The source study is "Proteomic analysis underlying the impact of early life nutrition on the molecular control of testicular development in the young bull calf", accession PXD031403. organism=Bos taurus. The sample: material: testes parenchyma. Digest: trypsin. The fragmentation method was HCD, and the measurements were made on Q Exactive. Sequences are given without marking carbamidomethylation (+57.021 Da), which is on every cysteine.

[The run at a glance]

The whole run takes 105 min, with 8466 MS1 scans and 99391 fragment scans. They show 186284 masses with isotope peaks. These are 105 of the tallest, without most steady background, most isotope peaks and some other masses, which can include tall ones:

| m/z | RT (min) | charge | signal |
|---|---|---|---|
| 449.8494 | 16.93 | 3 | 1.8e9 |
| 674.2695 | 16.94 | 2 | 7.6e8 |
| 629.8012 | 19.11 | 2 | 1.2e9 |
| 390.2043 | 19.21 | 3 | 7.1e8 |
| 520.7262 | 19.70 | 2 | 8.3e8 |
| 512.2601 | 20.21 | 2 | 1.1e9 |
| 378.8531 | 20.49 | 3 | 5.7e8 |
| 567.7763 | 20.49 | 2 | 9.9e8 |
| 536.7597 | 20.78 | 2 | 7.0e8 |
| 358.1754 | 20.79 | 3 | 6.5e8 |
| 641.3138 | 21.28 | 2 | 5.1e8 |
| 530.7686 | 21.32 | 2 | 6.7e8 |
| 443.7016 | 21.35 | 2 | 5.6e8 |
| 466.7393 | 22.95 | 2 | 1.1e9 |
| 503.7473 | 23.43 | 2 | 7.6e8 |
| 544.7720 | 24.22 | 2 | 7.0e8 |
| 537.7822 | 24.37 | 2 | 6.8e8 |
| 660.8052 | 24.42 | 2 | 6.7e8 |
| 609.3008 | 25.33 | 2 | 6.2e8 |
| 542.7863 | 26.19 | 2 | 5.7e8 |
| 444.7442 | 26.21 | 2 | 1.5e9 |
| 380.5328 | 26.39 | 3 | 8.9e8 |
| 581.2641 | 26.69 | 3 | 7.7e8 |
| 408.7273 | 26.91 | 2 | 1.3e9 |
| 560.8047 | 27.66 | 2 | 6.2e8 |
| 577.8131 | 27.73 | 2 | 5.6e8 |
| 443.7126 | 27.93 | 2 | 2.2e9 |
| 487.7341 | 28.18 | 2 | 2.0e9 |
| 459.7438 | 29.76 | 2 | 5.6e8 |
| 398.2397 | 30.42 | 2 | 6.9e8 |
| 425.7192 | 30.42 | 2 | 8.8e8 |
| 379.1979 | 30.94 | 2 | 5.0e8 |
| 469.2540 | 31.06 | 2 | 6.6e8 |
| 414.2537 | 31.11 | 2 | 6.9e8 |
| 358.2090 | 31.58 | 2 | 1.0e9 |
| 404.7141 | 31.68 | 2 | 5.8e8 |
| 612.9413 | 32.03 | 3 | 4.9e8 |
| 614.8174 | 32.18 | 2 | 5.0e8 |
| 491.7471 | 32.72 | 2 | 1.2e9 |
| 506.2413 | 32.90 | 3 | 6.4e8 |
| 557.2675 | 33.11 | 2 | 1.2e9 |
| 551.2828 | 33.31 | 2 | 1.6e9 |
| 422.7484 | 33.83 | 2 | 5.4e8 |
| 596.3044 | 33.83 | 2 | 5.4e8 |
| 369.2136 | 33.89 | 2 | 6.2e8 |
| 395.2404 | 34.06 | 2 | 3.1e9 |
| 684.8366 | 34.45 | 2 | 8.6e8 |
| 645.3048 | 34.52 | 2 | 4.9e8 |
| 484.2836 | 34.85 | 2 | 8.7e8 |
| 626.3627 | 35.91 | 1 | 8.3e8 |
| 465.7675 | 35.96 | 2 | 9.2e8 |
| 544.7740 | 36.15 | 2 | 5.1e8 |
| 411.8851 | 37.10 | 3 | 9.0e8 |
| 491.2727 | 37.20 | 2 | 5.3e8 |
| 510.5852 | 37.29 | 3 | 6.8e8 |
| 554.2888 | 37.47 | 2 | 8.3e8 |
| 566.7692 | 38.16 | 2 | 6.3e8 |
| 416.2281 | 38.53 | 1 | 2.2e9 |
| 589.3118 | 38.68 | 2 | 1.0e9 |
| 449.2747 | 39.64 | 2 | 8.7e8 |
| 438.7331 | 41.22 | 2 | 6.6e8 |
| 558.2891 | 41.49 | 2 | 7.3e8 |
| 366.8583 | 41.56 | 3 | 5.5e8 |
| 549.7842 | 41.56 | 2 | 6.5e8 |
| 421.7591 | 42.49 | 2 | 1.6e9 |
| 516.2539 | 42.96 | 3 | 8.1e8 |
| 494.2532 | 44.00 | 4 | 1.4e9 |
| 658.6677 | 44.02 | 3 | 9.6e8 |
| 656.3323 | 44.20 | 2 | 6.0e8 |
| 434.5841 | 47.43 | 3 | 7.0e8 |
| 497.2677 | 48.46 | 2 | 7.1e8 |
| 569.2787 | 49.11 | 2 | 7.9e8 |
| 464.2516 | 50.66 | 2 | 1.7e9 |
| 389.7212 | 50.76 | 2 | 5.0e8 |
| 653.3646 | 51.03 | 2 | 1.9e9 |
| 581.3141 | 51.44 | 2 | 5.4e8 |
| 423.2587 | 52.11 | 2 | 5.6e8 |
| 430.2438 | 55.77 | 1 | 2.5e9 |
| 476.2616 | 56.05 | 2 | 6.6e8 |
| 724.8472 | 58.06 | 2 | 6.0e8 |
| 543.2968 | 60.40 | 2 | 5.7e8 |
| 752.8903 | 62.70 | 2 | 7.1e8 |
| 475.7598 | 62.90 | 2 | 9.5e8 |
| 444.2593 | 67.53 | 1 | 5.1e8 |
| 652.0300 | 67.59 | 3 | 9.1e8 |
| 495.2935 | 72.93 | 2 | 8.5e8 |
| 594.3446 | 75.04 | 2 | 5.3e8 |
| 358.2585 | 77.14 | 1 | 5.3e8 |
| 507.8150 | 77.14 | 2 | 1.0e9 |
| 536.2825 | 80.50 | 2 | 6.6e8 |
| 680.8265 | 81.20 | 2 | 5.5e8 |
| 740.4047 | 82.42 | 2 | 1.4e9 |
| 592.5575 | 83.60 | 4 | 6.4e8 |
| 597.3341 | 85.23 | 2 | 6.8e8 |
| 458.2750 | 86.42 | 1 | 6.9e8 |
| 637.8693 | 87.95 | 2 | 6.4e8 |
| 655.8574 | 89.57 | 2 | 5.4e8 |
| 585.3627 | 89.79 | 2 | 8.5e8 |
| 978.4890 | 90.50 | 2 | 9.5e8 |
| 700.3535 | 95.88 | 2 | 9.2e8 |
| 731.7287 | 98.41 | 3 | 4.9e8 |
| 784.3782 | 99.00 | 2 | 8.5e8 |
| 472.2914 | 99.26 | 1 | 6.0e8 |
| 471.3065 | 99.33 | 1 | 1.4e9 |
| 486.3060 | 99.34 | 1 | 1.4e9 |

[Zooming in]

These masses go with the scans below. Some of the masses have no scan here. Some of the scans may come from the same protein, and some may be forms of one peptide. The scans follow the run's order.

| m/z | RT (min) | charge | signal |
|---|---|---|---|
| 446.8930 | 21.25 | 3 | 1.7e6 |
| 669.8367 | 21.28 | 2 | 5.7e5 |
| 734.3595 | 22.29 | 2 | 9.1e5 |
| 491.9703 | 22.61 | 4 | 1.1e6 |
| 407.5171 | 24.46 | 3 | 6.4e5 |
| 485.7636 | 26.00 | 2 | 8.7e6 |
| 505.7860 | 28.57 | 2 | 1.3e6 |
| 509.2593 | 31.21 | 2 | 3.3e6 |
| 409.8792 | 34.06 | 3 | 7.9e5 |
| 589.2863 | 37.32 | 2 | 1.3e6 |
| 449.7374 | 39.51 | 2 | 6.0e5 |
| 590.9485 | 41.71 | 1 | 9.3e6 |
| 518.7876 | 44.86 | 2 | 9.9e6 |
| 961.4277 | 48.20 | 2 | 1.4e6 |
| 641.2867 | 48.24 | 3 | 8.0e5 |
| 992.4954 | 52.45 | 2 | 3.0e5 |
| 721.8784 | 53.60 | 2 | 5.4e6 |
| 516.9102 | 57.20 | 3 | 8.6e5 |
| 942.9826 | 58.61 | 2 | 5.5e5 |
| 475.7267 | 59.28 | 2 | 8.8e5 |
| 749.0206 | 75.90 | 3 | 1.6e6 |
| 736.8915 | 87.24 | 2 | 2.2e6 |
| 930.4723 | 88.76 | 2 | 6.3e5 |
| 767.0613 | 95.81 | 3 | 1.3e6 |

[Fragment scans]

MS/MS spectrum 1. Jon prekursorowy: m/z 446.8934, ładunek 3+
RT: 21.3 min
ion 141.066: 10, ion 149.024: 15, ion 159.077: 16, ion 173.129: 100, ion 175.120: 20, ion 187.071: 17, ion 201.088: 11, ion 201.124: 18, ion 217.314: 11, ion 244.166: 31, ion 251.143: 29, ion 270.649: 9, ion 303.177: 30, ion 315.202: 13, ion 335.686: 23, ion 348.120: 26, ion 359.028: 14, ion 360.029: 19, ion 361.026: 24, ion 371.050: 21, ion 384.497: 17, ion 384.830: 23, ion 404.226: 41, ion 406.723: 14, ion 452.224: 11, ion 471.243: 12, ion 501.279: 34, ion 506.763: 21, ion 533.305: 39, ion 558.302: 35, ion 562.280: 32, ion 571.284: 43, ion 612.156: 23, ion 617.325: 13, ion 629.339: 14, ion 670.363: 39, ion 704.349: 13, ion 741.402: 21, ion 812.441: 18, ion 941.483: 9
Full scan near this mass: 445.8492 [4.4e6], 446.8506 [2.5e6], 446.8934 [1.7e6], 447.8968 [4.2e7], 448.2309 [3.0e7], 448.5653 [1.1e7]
Assignment: SNHISQEEVAPK [90%]
Fragment annotation:
- 244.166: y2
- 315.202: y3
- 452.224: b4
- 617.325: y11-H2O++

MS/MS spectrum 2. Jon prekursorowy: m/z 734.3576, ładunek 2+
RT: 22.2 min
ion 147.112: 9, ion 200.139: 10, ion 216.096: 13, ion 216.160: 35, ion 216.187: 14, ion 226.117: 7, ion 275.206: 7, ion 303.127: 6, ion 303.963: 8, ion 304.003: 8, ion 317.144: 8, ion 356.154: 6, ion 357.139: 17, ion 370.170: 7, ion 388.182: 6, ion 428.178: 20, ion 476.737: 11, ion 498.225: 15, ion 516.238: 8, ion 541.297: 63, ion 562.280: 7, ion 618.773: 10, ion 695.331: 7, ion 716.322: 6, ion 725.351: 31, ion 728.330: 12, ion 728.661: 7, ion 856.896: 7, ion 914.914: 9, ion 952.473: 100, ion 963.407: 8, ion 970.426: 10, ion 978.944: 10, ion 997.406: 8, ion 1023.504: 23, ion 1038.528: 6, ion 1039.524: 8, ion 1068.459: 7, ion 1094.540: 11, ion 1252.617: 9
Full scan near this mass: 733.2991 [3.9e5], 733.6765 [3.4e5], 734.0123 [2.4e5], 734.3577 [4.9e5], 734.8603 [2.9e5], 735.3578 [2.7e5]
Assignment: QSSAAAPGDAAPPAEK [90%]
Fragment annotation:
- 147.112: y1
- 541.297: y5
- 952.473: y10
- 476.737: y10++
- 1023.504: y11
- 1094.540: y12
- 1252.617: y14
- 216.096: b2
- 303.127: b3
- 516.238: b6
- 356.154: b4-H2O
- 357.139: b4-NH3
- 428.178: b5-NH3
- 498.225: b6-H2O
- 725.351: prec-H2O++
- 226.117: int(APG)
- 317.144: int(SSAA)

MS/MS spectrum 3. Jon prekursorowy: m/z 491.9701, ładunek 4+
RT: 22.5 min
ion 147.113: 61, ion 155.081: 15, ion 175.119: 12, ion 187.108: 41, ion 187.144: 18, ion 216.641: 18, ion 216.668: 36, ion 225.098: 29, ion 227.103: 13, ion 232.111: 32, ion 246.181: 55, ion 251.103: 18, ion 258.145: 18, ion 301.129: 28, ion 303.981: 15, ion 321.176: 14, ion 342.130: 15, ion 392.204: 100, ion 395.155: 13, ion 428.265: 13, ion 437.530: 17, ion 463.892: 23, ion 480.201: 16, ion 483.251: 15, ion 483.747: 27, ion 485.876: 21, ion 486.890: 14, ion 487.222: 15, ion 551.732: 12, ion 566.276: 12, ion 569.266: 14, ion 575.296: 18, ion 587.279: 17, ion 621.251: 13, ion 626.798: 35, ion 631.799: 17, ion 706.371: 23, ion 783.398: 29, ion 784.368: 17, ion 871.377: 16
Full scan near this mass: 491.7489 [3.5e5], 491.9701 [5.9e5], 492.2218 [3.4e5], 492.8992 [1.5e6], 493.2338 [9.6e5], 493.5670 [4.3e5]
Assignment: CVM(ox)AQYNRHDSPEDVK [60%]
Fragment annotation:
- 147.113: y1
- 246.181: y2
- 569.266: y14+++
- 232.111: a2

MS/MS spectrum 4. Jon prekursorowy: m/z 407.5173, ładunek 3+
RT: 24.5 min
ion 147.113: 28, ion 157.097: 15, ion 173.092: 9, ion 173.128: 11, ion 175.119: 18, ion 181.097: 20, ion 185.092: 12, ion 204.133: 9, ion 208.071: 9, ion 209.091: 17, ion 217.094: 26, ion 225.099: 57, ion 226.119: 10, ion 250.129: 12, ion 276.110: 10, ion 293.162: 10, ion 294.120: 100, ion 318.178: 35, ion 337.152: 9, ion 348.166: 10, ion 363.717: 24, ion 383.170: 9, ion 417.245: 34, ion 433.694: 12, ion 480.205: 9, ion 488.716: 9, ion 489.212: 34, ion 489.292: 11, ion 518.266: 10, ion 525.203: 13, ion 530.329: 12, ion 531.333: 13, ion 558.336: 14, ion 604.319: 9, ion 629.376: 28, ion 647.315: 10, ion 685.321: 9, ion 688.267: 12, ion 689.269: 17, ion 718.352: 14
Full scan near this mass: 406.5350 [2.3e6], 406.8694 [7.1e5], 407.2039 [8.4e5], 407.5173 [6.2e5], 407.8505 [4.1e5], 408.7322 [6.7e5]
Assignment: MADSPWDEIR isolated at M+1 [50%]
Fragment annotation:
- 175.119: y1
- 417.245: y3
- 718.352: y5
- 688.267: b6
- 689.269: b6 iso1

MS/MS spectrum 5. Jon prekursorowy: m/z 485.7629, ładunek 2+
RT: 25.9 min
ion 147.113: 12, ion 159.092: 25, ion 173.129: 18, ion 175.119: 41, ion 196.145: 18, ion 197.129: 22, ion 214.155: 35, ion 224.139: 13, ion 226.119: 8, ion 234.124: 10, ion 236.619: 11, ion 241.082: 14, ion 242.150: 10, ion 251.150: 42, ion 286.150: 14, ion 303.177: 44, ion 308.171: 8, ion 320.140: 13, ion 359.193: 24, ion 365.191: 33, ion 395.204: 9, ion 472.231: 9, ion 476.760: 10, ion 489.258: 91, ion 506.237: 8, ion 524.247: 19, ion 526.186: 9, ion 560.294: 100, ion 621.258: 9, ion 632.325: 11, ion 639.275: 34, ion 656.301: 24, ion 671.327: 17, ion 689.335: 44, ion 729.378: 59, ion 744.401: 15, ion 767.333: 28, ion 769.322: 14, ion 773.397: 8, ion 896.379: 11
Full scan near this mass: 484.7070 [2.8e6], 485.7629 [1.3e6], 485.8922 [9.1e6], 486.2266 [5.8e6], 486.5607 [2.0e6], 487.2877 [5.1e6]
Assignment: QLPTATPDK [98%]
Fragment annotation:
- 147.113: y1
- 359.193: y3
- 632.325: y6
- 729.378: y7
- 365.191: y7++
- 242.150: b2
- 224.139: b2-H2O
- 214.155: a2
- 476.760: prec-H2O++
Apparently also in the isolation window: LHGSEDQEAWQR/3 at m/z 485.89, with y1 175.119, b2 251.150, y2 303.177, b3 308.171, b4 395.204, y3 489.258, b5 524.247, y4 560.294, b6 639.275, y5 689.335, b7 767.333, b8 896.379

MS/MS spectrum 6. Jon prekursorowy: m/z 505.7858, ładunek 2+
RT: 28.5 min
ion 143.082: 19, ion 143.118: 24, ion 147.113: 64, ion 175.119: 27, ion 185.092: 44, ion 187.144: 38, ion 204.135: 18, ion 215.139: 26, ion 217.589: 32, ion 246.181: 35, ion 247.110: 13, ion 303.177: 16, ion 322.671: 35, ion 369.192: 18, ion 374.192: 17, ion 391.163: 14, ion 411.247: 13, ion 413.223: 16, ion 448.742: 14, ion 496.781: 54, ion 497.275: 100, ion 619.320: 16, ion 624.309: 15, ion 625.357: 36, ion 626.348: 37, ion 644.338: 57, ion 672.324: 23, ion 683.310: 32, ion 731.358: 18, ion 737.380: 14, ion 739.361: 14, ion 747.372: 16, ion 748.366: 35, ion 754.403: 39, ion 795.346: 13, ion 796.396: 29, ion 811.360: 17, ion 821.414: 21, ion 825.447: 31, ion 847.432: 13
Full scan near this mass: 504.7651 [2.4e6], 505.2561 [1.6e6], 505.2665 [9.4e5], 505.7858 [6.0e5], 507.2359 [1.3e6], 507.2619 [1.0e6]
Assignment: QGTVHLEVK [90%]
Fragment annotation:
- 147.113: y1
- 246.181: y2
- 625.357: y5
- 619.320: b6-NH3
- 747.372: b7-H2O
- 748.366: b7-NH3
- 374.192: b7-H2O++
- 847.432: b8-NH3
- 496.781: prec-H2O++
- 497.275: prec-NH3++

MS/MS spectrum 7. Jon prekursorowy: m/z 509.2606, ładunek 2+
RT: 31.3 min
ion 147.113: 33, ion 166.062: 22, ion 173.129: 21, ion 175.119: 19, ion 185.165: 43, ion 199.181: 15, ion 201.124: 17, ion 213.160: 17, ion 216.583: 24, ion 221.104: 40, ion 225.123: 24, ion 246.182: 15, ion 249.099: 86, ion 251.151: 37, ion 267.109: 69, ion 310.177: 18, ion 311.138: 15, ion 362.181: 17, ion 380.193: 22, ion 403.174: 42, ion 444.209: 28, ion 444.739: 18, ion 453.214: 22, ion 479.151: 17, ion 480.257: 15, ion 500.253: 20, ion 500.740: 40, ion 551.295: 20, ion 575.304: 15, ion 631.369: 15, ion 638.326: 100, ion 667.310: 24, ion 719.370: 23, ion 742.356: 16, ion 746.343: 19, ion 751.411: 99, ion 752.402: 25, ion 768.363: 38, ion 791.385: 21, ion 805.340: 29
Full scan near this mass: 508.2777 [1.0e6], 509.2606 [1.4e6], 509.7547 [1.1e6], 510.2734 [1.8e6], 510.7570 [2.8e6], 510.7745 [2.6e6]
Assignment: EHLSAAFSR [99%]
Fragment annotation:
- 175.119: y1
- 480.257: y4
- 551.295: y5
- 638.326: y6
- 751.411: y7
- 444.739: y8++
- 267.109: b2
- 380.193: b3
- 249.099: b2-H2O
- 362.181: b3-H2O
- 500.253: prec-H2O++
- 173.129: int(LS-CO)
- 201.124: int(LS)
- 251.151: int(HL)

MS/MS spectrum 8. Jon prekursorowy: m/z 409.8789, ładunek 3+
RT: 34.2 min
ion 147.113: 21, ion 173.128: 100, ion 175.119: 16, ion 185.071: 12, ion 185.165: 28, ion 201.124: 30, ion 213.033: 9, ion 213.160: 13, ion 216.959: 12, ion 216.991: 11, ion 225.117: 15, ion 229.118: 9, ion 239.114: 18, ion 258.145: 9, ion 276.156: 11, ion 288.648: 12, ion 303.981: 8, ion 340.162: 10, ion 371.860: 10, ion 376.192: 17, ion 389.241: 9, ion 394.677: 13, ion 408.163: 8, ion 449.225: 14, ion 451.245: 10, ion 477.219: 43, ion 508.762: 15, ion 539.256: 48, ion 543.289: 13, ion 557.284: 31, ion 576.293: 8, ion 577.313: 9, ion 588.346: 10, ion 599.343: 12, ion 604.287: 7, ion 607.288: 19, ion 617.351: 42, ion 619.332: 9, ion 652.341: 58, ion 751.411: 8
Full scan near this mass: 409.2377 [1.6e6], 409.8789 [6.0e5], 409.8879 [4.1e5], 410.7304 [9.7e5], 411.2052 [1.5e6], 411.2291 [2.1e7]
Assignment: PQNHVLYSNR [99%]
Fragment annotation:
- 175.119: y1
- 376.192: y3
- 539.256: y4
- 652.341: y5
- 751.411: y6
- 340.162: b3
- 477.219: b4
- 239.114: b4++
- 576.293: b5
- 288.648: b5++
- 449.225: a4

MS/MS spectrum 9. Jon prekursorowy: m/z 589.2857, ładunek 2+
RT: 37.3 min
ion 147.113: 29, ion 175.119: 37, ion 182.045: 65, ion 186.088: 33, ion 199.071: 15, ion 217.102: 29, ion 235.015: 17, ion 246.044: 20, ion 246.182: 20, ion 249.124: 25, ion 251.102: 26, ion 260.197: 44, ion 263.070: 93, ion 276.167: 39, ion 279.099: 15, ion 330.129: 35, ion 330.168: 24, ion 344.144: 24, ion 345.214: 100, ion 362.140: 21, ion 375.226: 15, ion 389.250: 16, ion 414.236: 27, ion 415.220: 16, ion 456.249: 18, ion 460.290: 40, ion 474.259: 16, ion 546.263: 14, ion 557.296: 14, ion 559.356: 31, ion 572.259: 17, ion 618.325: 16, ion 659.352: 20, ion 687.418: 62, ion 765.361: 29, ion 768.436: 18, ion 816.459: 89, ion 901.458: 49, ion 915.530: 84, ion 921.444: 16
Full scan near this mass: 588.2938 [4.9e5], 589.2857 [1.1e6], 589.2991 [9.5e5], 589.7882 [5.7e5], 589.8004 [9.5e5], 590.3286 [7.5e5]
Assignment: FEGNFIHGEK [60%]
Fragment annotation:
- 147.113: y1
- 901.458: y8
- 249.124: a2
Apparently also in the isolation window: DM(ox)VEQVAITR/2 at m/z 589.30, with y1 175.119, b2 263.070, y2 276.167, b3 362.140, y3 389.250, y4 460.290, y5 559.356, y6 687.418, y7 816.459, y8 915.530

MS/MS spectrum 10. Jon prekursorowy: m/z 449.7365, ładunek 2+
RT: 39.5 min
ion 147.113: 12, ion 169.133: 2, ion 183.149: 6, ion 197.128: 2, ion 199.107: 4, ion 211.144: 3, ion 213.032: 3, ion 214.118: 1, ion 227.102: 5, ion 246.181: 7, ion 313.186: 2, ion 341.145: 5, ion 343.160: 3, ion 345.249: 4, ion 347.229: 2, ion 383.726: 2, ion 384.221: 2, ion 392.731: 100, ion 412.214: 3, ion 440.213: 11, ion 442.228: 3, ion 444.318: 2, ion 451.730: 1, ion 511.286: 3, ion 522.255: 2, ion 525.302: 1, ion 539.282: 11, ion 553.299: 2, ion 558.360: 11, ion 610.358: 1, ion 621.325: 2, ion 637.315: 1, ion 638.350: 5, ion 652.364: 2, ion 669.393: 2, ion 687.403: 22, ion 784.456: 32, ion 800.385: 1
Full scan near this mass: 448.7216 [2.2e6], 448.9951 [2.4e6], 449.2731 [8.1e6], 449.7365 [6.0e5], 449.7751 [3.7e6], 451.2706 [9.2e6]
Assignment: none found
Part of the spectrum fits: LPENVVVK/2 at m/z 449.27, with y1 147.113, b2 211.144, y2 246.181, y3 345.249, y4 444.318, b5 553.299, y5 558.360, b6 652.364, y6 687.403, y7 784.456

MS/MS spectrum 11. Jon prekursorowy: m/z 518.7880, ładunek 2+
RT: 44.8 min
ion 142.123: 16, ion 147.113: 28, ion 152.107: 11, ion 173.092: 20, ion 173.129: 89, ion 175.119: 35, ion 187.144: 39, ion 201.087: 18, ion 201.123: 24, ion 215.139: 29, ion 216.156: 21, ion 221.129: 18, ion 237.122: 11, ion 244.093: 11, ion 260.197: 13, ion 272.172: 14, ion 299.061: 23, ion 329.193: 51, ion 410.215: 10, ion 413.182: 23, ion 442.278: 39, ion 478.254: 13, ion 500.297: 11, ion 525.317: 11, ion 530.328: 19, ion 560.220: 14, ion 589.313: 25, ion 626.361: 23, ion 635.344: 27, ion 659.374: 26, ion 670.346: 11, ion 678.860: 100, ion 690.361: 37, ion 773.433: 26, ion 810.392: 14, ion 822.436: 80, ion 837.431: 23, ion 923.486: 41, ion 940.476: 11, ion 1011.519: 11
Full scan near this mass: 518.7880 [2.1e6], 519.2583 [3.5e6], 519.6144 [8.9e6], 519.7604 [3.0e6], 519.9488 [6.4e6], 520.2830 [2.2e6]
Assignment: LTYENGVLK [99%]
Fragment annotation:
- 147.113: y1
- 260.197: y2
- 530.328: y5
- 659.374: y6
- 822.436: y7
- 923.486: y8
- 215.139: b2
- 187.144: a2

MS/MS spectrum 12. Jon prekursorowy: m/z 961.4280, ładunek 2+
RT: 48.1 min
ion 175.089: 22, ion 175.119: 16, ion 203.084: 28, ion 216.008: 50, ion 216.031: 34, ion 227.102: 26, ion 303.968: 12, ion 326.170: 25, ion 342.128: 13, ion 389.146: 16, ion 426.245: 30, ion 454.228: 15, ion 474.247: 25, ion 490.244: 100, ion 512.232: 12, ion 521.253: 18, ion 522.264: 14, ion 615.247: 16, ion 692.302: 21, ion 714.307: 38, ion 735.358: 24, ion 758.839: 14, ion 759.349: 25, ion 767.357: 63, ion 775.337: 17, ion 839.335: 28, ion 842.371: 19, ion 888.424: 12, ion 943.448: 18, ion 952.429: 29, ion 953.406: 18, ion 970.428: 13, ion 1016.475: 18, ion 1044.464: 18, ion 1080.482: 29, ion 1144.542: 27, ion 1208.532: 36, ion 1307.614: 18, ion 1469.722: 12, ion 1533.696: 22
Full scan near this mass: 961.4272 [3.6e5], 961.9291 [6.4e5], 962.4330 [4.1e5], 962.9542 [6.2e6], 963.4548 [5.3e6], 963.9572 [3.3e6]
Assignment: AMADPEVQQIM(ox)SDPAM(ox)R [99%]
Fragment annotation:
- 175.119: y1
- 490.244: y4
- 692.302: y6
- 839.335: y7
- 952.429: y8
- 1080.482: y9
- 1208.532: y10
- 1307.614: y11
- 1533.696: y13
- 767.357: y13++
- 203.084: b2
- 389.146: b4
- 615.247: b6
- 714.307: b7
- 842.371: b8
- 970.428: b9
- 426.245: y4-CH4SO
- 775.337: y7-CH4SO
- 888.424: y8-CH4SO
- 1016.475: y9-CH4SO
- 1144.542: y10-CH4SO
- 735.358: y13-CH4SO++
- 758.839: y13-NH3++
- 953.406: b9-NH3
- 175.089: a2
- 227.102: int(PE)
- 326.170: int(PEV)
- 342.128: int(DPE)
- 454.228: int(PEVQ)

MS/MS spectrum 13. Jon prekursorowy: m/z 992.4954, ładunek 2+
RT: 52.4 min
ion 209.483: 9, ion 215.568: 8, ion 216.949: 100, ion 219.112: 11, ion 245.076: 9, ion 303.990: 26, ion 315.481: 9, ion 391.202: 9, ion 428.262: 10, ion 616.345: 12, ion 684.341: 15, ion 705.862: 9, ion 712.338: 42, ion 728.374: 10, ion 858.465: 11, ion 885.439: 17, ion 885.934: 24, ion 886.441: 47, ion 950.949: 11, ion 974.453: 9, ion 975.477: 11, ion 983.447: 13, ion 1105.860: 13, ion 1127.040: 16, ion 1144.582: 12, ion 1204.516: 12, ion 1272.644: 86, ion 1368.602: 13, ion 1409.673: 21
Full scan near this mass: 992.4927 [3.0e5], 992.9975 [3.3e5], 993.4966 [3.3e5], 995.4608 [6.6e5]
Assignment: AFVEQHPTTDLESTPGRV [90%]
Fragment annotation:
- 428.262: y4
- 616.345: y6
- 858.465: y8
- 1272.644: y12
- 219.112: b2
- 712.338: b6
- 684.341: a6

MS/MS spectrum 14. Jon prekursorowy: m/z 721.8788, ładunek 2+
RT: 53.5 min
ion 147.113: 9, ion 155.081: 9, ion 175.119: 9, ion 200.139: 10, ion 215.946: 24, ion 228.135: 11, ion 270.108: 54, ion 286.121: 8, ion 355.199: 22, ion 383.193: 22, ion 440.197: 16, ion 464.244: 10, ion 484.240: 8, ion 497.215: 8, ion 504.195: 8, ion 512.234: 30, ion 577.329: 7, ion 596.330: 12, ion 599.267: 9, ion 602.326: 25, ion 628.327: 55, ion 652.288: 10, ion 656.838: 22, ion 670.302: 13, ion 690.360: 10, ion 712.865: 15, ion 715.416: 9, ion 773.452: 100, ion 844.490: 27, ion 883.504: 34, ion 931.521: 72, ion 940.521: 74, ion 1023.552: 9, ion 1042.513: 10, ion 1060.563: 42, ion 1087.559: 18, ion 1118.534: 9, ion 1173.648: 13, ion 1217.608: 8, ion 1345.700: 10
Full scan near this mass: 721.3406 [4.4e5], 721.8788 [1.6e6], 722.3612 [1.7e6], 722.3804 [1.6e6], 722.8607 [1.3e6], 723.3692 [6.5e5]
Assignment: PGDLESAPVLTTSR [99%]
Fragment annotation:
- 175.119: y1
- 464.244: y4
- 577.329: y5
- 773.452: y7
- 844.490: y8
- 931.521: y9
- 1060.563: y10
- 1173.648: y11
- 1345.700: y13
- 155.081: b2
- 270.108: b3
- 383.193: b4
- 512.234: b5
- 599.267: b6
- 670.302: b7
- 652.288: b7-H2O
- 355.199: a4
- 484.240: a5

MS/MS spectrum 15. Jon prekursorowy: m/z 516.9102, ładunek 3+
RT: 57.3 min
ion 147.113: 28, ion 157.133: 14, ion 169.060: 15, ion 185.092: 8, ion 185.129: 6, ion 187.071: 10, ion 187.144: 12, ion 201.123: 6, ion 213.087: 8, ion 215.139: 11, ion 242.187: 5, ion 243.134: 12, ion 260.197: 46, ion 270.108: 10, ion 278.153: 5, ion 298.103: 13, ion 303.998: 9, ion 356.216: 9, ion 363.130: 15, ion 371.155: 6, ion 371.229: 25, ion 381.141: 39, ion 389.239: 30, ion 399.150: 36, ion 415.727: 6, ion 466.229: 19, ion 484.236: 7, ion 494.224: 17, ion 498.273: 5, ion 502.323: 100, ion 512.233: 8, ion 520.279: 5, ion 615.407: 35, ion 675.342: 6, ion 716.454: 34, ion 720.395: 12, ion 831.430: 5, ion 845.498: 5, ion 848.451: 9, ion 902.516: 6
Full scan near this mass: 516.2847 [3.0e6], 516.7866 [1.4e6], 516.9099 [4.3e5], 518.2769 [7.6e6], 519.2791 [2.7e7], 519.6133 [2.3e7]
Assignment: FHTMDELVEHYK [60%]
Fragment annotation:
- 147.113: y1
- 675.342: y5
Apparently also in the isolation window: EGETIIELK/2 at m/z 516.29, with b2 187.071, y2 260.197, y3 389.239, y4 502.323, y5 615.407, y6 716.454, y7 845.498, y8 902.516

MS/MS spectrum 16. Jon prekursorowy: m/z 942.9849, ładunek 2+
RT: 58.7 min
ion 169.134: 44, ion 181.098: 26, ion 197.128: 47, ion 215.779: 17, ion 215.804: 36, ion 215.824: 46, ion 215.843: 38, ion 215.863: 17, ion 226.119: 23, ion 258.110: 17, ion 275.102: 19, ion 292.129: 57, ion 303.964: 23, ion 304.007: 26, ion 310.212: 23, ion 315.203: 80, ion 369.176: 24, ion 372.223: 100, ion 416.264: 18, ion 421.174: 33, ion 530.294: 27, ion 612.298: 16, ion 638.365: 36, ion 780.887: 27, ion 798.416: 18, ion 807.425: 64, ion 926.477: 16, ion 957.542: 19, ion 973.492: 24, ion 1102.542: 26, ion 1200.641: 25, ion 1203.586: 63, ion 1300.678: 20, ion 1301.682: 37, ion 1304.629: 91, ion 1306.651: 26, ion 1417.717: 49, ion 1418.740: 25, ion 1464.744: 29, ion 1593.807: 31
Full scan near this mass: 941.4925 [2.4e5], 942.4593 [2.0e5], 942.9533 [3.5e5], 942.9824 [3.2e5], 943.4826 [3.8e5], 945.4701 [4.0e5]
Assignment: GDVPVLTTEDNTISQPAK [99%]
Fragment annotation:
- 315.203: y3
- 530.294: y5
- 973.492: y9
- 1102.542: y10
- 1203.586: y11
- 1304.629: y12
- 1417.717: y13
- 807.425: y15++
- 369.176: b4
- 798.416: y15-H2O++
- 310.212: int(PVL)

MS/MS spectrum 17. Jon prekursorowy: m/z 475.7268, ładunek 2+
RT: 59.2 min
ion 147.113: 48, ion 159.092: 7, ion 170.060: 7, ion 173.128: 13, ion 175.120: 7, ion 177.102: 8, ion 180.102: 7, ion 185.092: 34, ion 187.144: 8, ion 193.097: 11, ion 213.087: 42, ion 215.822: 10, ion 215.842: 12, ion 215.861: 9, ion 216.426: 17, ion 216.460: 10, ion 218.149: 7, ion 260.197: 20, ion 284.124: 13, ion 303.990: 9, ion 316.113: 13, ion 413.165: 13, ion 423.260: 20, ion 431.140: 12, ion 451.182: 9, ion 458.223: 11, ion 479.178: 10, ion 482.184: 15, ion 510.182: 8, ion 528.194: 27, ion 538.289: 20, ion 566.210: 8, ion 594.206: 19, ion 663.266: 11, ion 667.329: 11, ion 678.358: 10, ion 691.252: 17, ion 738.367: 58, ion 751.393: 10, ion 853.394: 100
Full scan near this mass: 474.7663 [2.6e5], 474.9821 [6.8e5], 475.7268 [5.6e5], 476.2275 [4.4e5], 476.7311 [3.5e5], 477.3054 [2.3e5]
Assignment: (pyro)-QTYEEGLK [85%]
Fragment annotation:
- 147.113: y1
- 260.197: y2
- 738.367: y6
- 213.087: b2
- 691.252: b6
- 185.092: a2
- 663.266: a6
- 316.113: int(EEG)
- 479.178: int(YEEG)

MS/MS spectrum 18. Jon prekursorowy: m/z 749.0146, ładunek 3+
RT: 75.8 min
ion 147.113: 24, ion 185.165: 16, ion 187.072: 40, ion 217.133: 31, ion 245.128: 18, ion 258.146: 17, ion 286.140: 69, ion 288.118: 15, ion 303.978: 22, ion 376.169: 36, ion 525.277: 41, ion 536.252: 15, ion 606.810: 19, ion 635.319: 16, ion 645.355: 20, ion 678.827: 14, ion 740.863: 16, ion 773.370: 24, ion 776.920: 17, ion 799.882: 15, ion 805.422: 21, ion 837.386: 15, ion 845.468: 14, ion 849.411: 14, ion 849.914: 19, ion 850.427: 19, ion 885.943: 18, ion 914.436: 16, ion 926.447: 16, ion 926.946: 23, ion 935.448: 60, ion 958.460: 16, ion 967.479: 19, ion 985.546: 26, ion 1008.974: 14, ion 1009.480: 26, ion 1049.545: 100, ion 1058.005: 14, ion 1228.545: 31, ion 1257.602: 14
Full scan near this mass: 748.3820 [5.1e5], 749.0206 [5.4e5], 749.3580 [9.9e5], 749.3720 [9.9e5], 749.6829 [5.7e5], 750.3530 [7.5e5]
Assignment: GETMEVIEKPENDPEWWR [90%]
Fragment annotation:
- 773.370: y5
- 1228.545: y9
- 678.827: y10++
- 799.882: y12++
- 849.411: y13++
- 187.072: b2
- 288.118: b3
- 849.914: y13++ iso1
Apparently also in the isolation window: GEVYPFGIVGM(ox)ANK/2 at m/z 749.37, with y1 147.113, b3 286.140, y5 536.252, y6 635.319, y8 805.422, y10 1049.545

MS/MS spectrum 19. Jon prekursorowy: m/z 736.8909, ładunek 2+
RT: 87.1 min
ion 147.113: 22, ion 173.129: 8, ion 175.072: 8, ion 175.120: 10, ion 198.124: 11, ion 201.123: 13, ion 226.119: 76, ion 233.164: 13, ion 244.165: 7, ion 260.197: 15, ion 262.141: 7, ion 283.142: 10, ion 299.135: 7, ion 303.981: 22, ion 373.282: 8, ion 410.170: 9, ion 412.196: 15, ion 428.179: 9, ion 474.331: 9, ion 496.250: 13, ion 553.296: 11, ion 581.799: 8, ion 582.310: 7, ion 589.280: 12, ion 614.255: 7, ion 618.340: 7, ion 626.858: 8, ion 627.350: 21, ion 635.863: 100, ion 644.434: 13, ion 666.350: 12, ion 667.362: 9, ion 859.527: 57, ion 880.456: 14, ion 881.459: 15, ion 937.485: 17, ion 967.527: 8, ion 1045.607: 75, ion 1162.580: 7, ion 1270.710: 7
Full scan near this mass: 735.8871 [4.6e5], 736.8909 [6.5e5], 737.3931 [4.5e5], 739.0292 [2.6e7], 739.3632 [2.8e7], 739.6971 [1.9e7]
Assignment: DSPQWSQGLTLLK [99%]
Fragment annotation:
- 147.113: y1
- 260.197: y2
- 373.282: y3
- 474.331: y4
- 644.434: y6
- 859.527: y8
- 1045.607: y9
- 1270.710: y11
- 635.863: y11++
- 428.179: b4
- 614.255: b5
- 626.858: y11-H2O++
- 627.350: y11-NH3++
- 410.170: b4-H2O
- 175.072: a2
- 198.124: int(PQ-CO)
- 226.119: int(PQ)
- 412.196: int(PQW)

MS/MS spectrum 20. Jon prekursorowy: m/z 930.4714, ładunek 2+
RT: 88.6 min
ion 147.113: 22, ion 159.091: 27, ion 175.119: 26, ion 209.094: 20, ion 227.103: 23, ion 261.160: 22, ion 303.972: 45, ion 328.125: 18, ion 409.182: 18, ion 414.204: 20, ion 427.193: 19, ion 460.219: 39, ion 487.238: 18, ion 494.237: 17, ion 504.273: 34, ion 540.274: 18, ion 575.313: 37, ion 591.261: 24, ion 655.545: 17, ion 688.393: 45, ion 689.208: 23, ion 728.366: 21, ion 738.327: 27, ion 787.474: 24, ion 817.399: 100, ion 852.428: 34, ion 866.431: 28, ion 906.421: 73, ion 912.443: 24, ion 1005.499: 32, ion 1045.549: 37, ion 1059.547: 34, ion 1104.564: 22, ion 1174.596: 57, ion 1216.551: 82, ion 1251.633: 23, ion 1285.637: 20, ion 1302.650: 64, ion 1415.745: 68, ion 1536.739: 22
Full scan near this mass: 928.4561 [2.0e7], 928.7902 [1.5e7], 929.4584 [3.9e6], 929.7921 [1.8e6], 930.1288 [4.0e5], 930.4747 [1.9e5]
Assignment: GGSGSVLQEEEVLASLER [99%]
Fragment annotation:
- 175.119: y1
- 504.273: y4
- 575.313: y5
- 688.393: y6
- 787.474: y7
- 1045.549: y9
- 1174.596: y10
- 1302.650: y11
- 1415.745: y12
- 1285.637: b13
- 328.125: b5-H2O
- 427.193: b6-H2O
- 540.274: b7-H2O

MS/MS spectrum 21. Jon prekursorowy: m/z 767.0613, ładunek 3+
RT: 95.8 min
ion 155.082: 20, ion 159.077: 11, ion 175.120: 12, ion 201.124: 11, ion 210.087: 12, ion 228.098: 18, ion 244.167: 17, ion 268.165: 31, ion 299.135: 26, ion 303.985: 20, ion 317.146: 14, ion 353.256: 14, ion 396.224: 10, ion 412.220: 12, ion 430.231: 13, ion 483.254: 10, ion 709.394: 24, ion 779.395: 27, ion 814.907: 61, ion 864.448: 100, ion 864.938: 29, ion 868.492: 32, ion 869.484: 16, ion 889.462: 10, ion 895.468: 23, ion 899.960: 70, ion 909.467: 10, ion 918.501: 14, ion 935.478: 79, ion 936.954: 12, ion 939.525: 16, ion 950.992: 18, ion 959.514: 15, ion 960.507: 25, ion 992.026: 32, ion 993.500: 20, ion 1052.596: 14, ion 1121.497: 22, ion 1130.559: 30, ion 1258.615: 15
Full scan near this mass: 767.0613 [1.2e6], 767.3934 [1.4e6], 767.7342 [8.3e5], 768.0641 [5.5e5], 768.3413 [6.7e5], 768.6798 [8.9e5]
Assignment: ASSALAAVAAEVQHEPLSSAFSR [99%]
Fragment annotation:
- 175.120: y1
- 993.500: y9
- 1130.559: y10
- 1258.615: y11
- 779.395: y14++
- 814.907: y15++
- 899.960: y17++
- 935.478: y18++
- 992.026: y19++
- 159.077: b2
- 317.146: b4
- 430.231: b5
- 228.098: b3-H2O
- 299.135: b4-H2O
- 412.220: b5-H2O
- 483.254: b6-H2O
- 201.124: int(LS)
Apparently also in the isolation window: GPLIQAEDTALHLAPVSIPEAR/3 at m/z 766.75, with b2 155.082, b3 268.165, b7 709.394, y8 868.492, y9 939.525

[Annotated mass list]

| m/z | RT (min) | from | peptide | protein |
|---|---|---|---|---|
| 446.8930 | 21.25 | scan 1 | SNHISQEEVAPK | USP16 |
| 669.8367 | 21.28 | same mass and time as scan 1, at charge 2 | SNHISQEEVAPK | USP16 |
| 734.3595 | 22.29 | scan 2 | QSSAAAPGDAAPPAEK | PPP1R10 |
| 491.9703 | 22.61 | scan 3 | CVM(ox)AQYNRHDSPEDVK (uncertain) | STIP1, if the peptide is right |
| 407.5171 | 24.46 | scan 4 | MADSPWDEIR isolated at M+1 (only a guess) | KIFBP, if the peptide is right |
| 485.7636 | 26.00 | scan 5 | QLPTATPDK | ARPP19 |
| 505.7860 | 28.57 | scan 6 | QGTVHLEVK | TIMM21 |
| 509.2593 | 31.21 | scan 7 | EHLSAAFSR | GSPT1 |
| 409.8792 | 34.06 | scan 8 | PQNHVLYSNR | STIP1 |
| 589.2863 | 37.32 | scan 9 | FEGNFIHGEK (uncertain) | SETD7, if the peptide is right |
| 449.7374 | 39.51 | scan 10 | unassigned | - |
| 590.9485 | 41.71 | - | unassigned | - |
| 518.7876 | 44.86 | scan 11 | LTYENGVLK | IGF2R |
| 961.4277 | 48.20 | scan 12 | AMADPEVQQIM(ox)SDPAM(ox)R | STIP1 |
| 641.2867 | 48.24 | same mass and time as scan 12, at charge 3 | AMADPEVQQIM(ox)SDPAM(ox)R | STIP1 |
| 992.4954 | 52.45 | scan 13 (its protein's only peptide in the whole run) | AFVEQHPTTDLESTPGRV | NCF2 (rests on one peptide) |
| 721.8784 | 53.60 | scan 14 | PGDLESAPVLTTSR | IGF2R |
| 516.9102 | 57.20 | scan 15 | FHTMDELVEHYK (uncertain) | NCK2, if the peptide is right |
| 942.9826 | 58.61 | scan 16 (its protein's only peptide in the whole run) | GDVPVLTTEDNTISQPAK | MTX3 (rests on one peptide) |
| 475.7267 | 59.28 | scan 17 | (pyro)-QTYEEGLK | STIP1 |
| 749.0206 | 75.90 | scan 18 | GETMEVIEKPENDPEWWR | NCK2 |
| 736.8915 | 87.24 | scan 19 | DSPQWSQGLTLLK | IGF2R |
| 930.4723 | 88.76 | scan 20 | GGSGSVLQEEEVLASLER | UBAP1 |
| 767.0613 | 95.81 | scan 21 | ASSALAAVAAEVQHEPLSSAFSR | a variant or close relative of GSPT1 |

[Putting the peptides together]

- Scans 7 and 21: 2 peptides of GSPT1 protein (GSPT1, A7YWL9) or of its close relatives.
- Scans 8, 12 and 17: 3 peptides of Stress-induced-phosphoprotein 1 (STIP1, Q3ZBZ8). These scans cover residues 35-44, 93-100 and 489-505 of its 543 residues. Scan 3 may belong here too.
- Scans 11, 14 and 19: 3 peptides of Cation-independent mannose-6-phosphate receptor (IGF2R, P08169). These scans cover residues 597-610, 1311-1319 and 1451-1463 of its 2499 residues.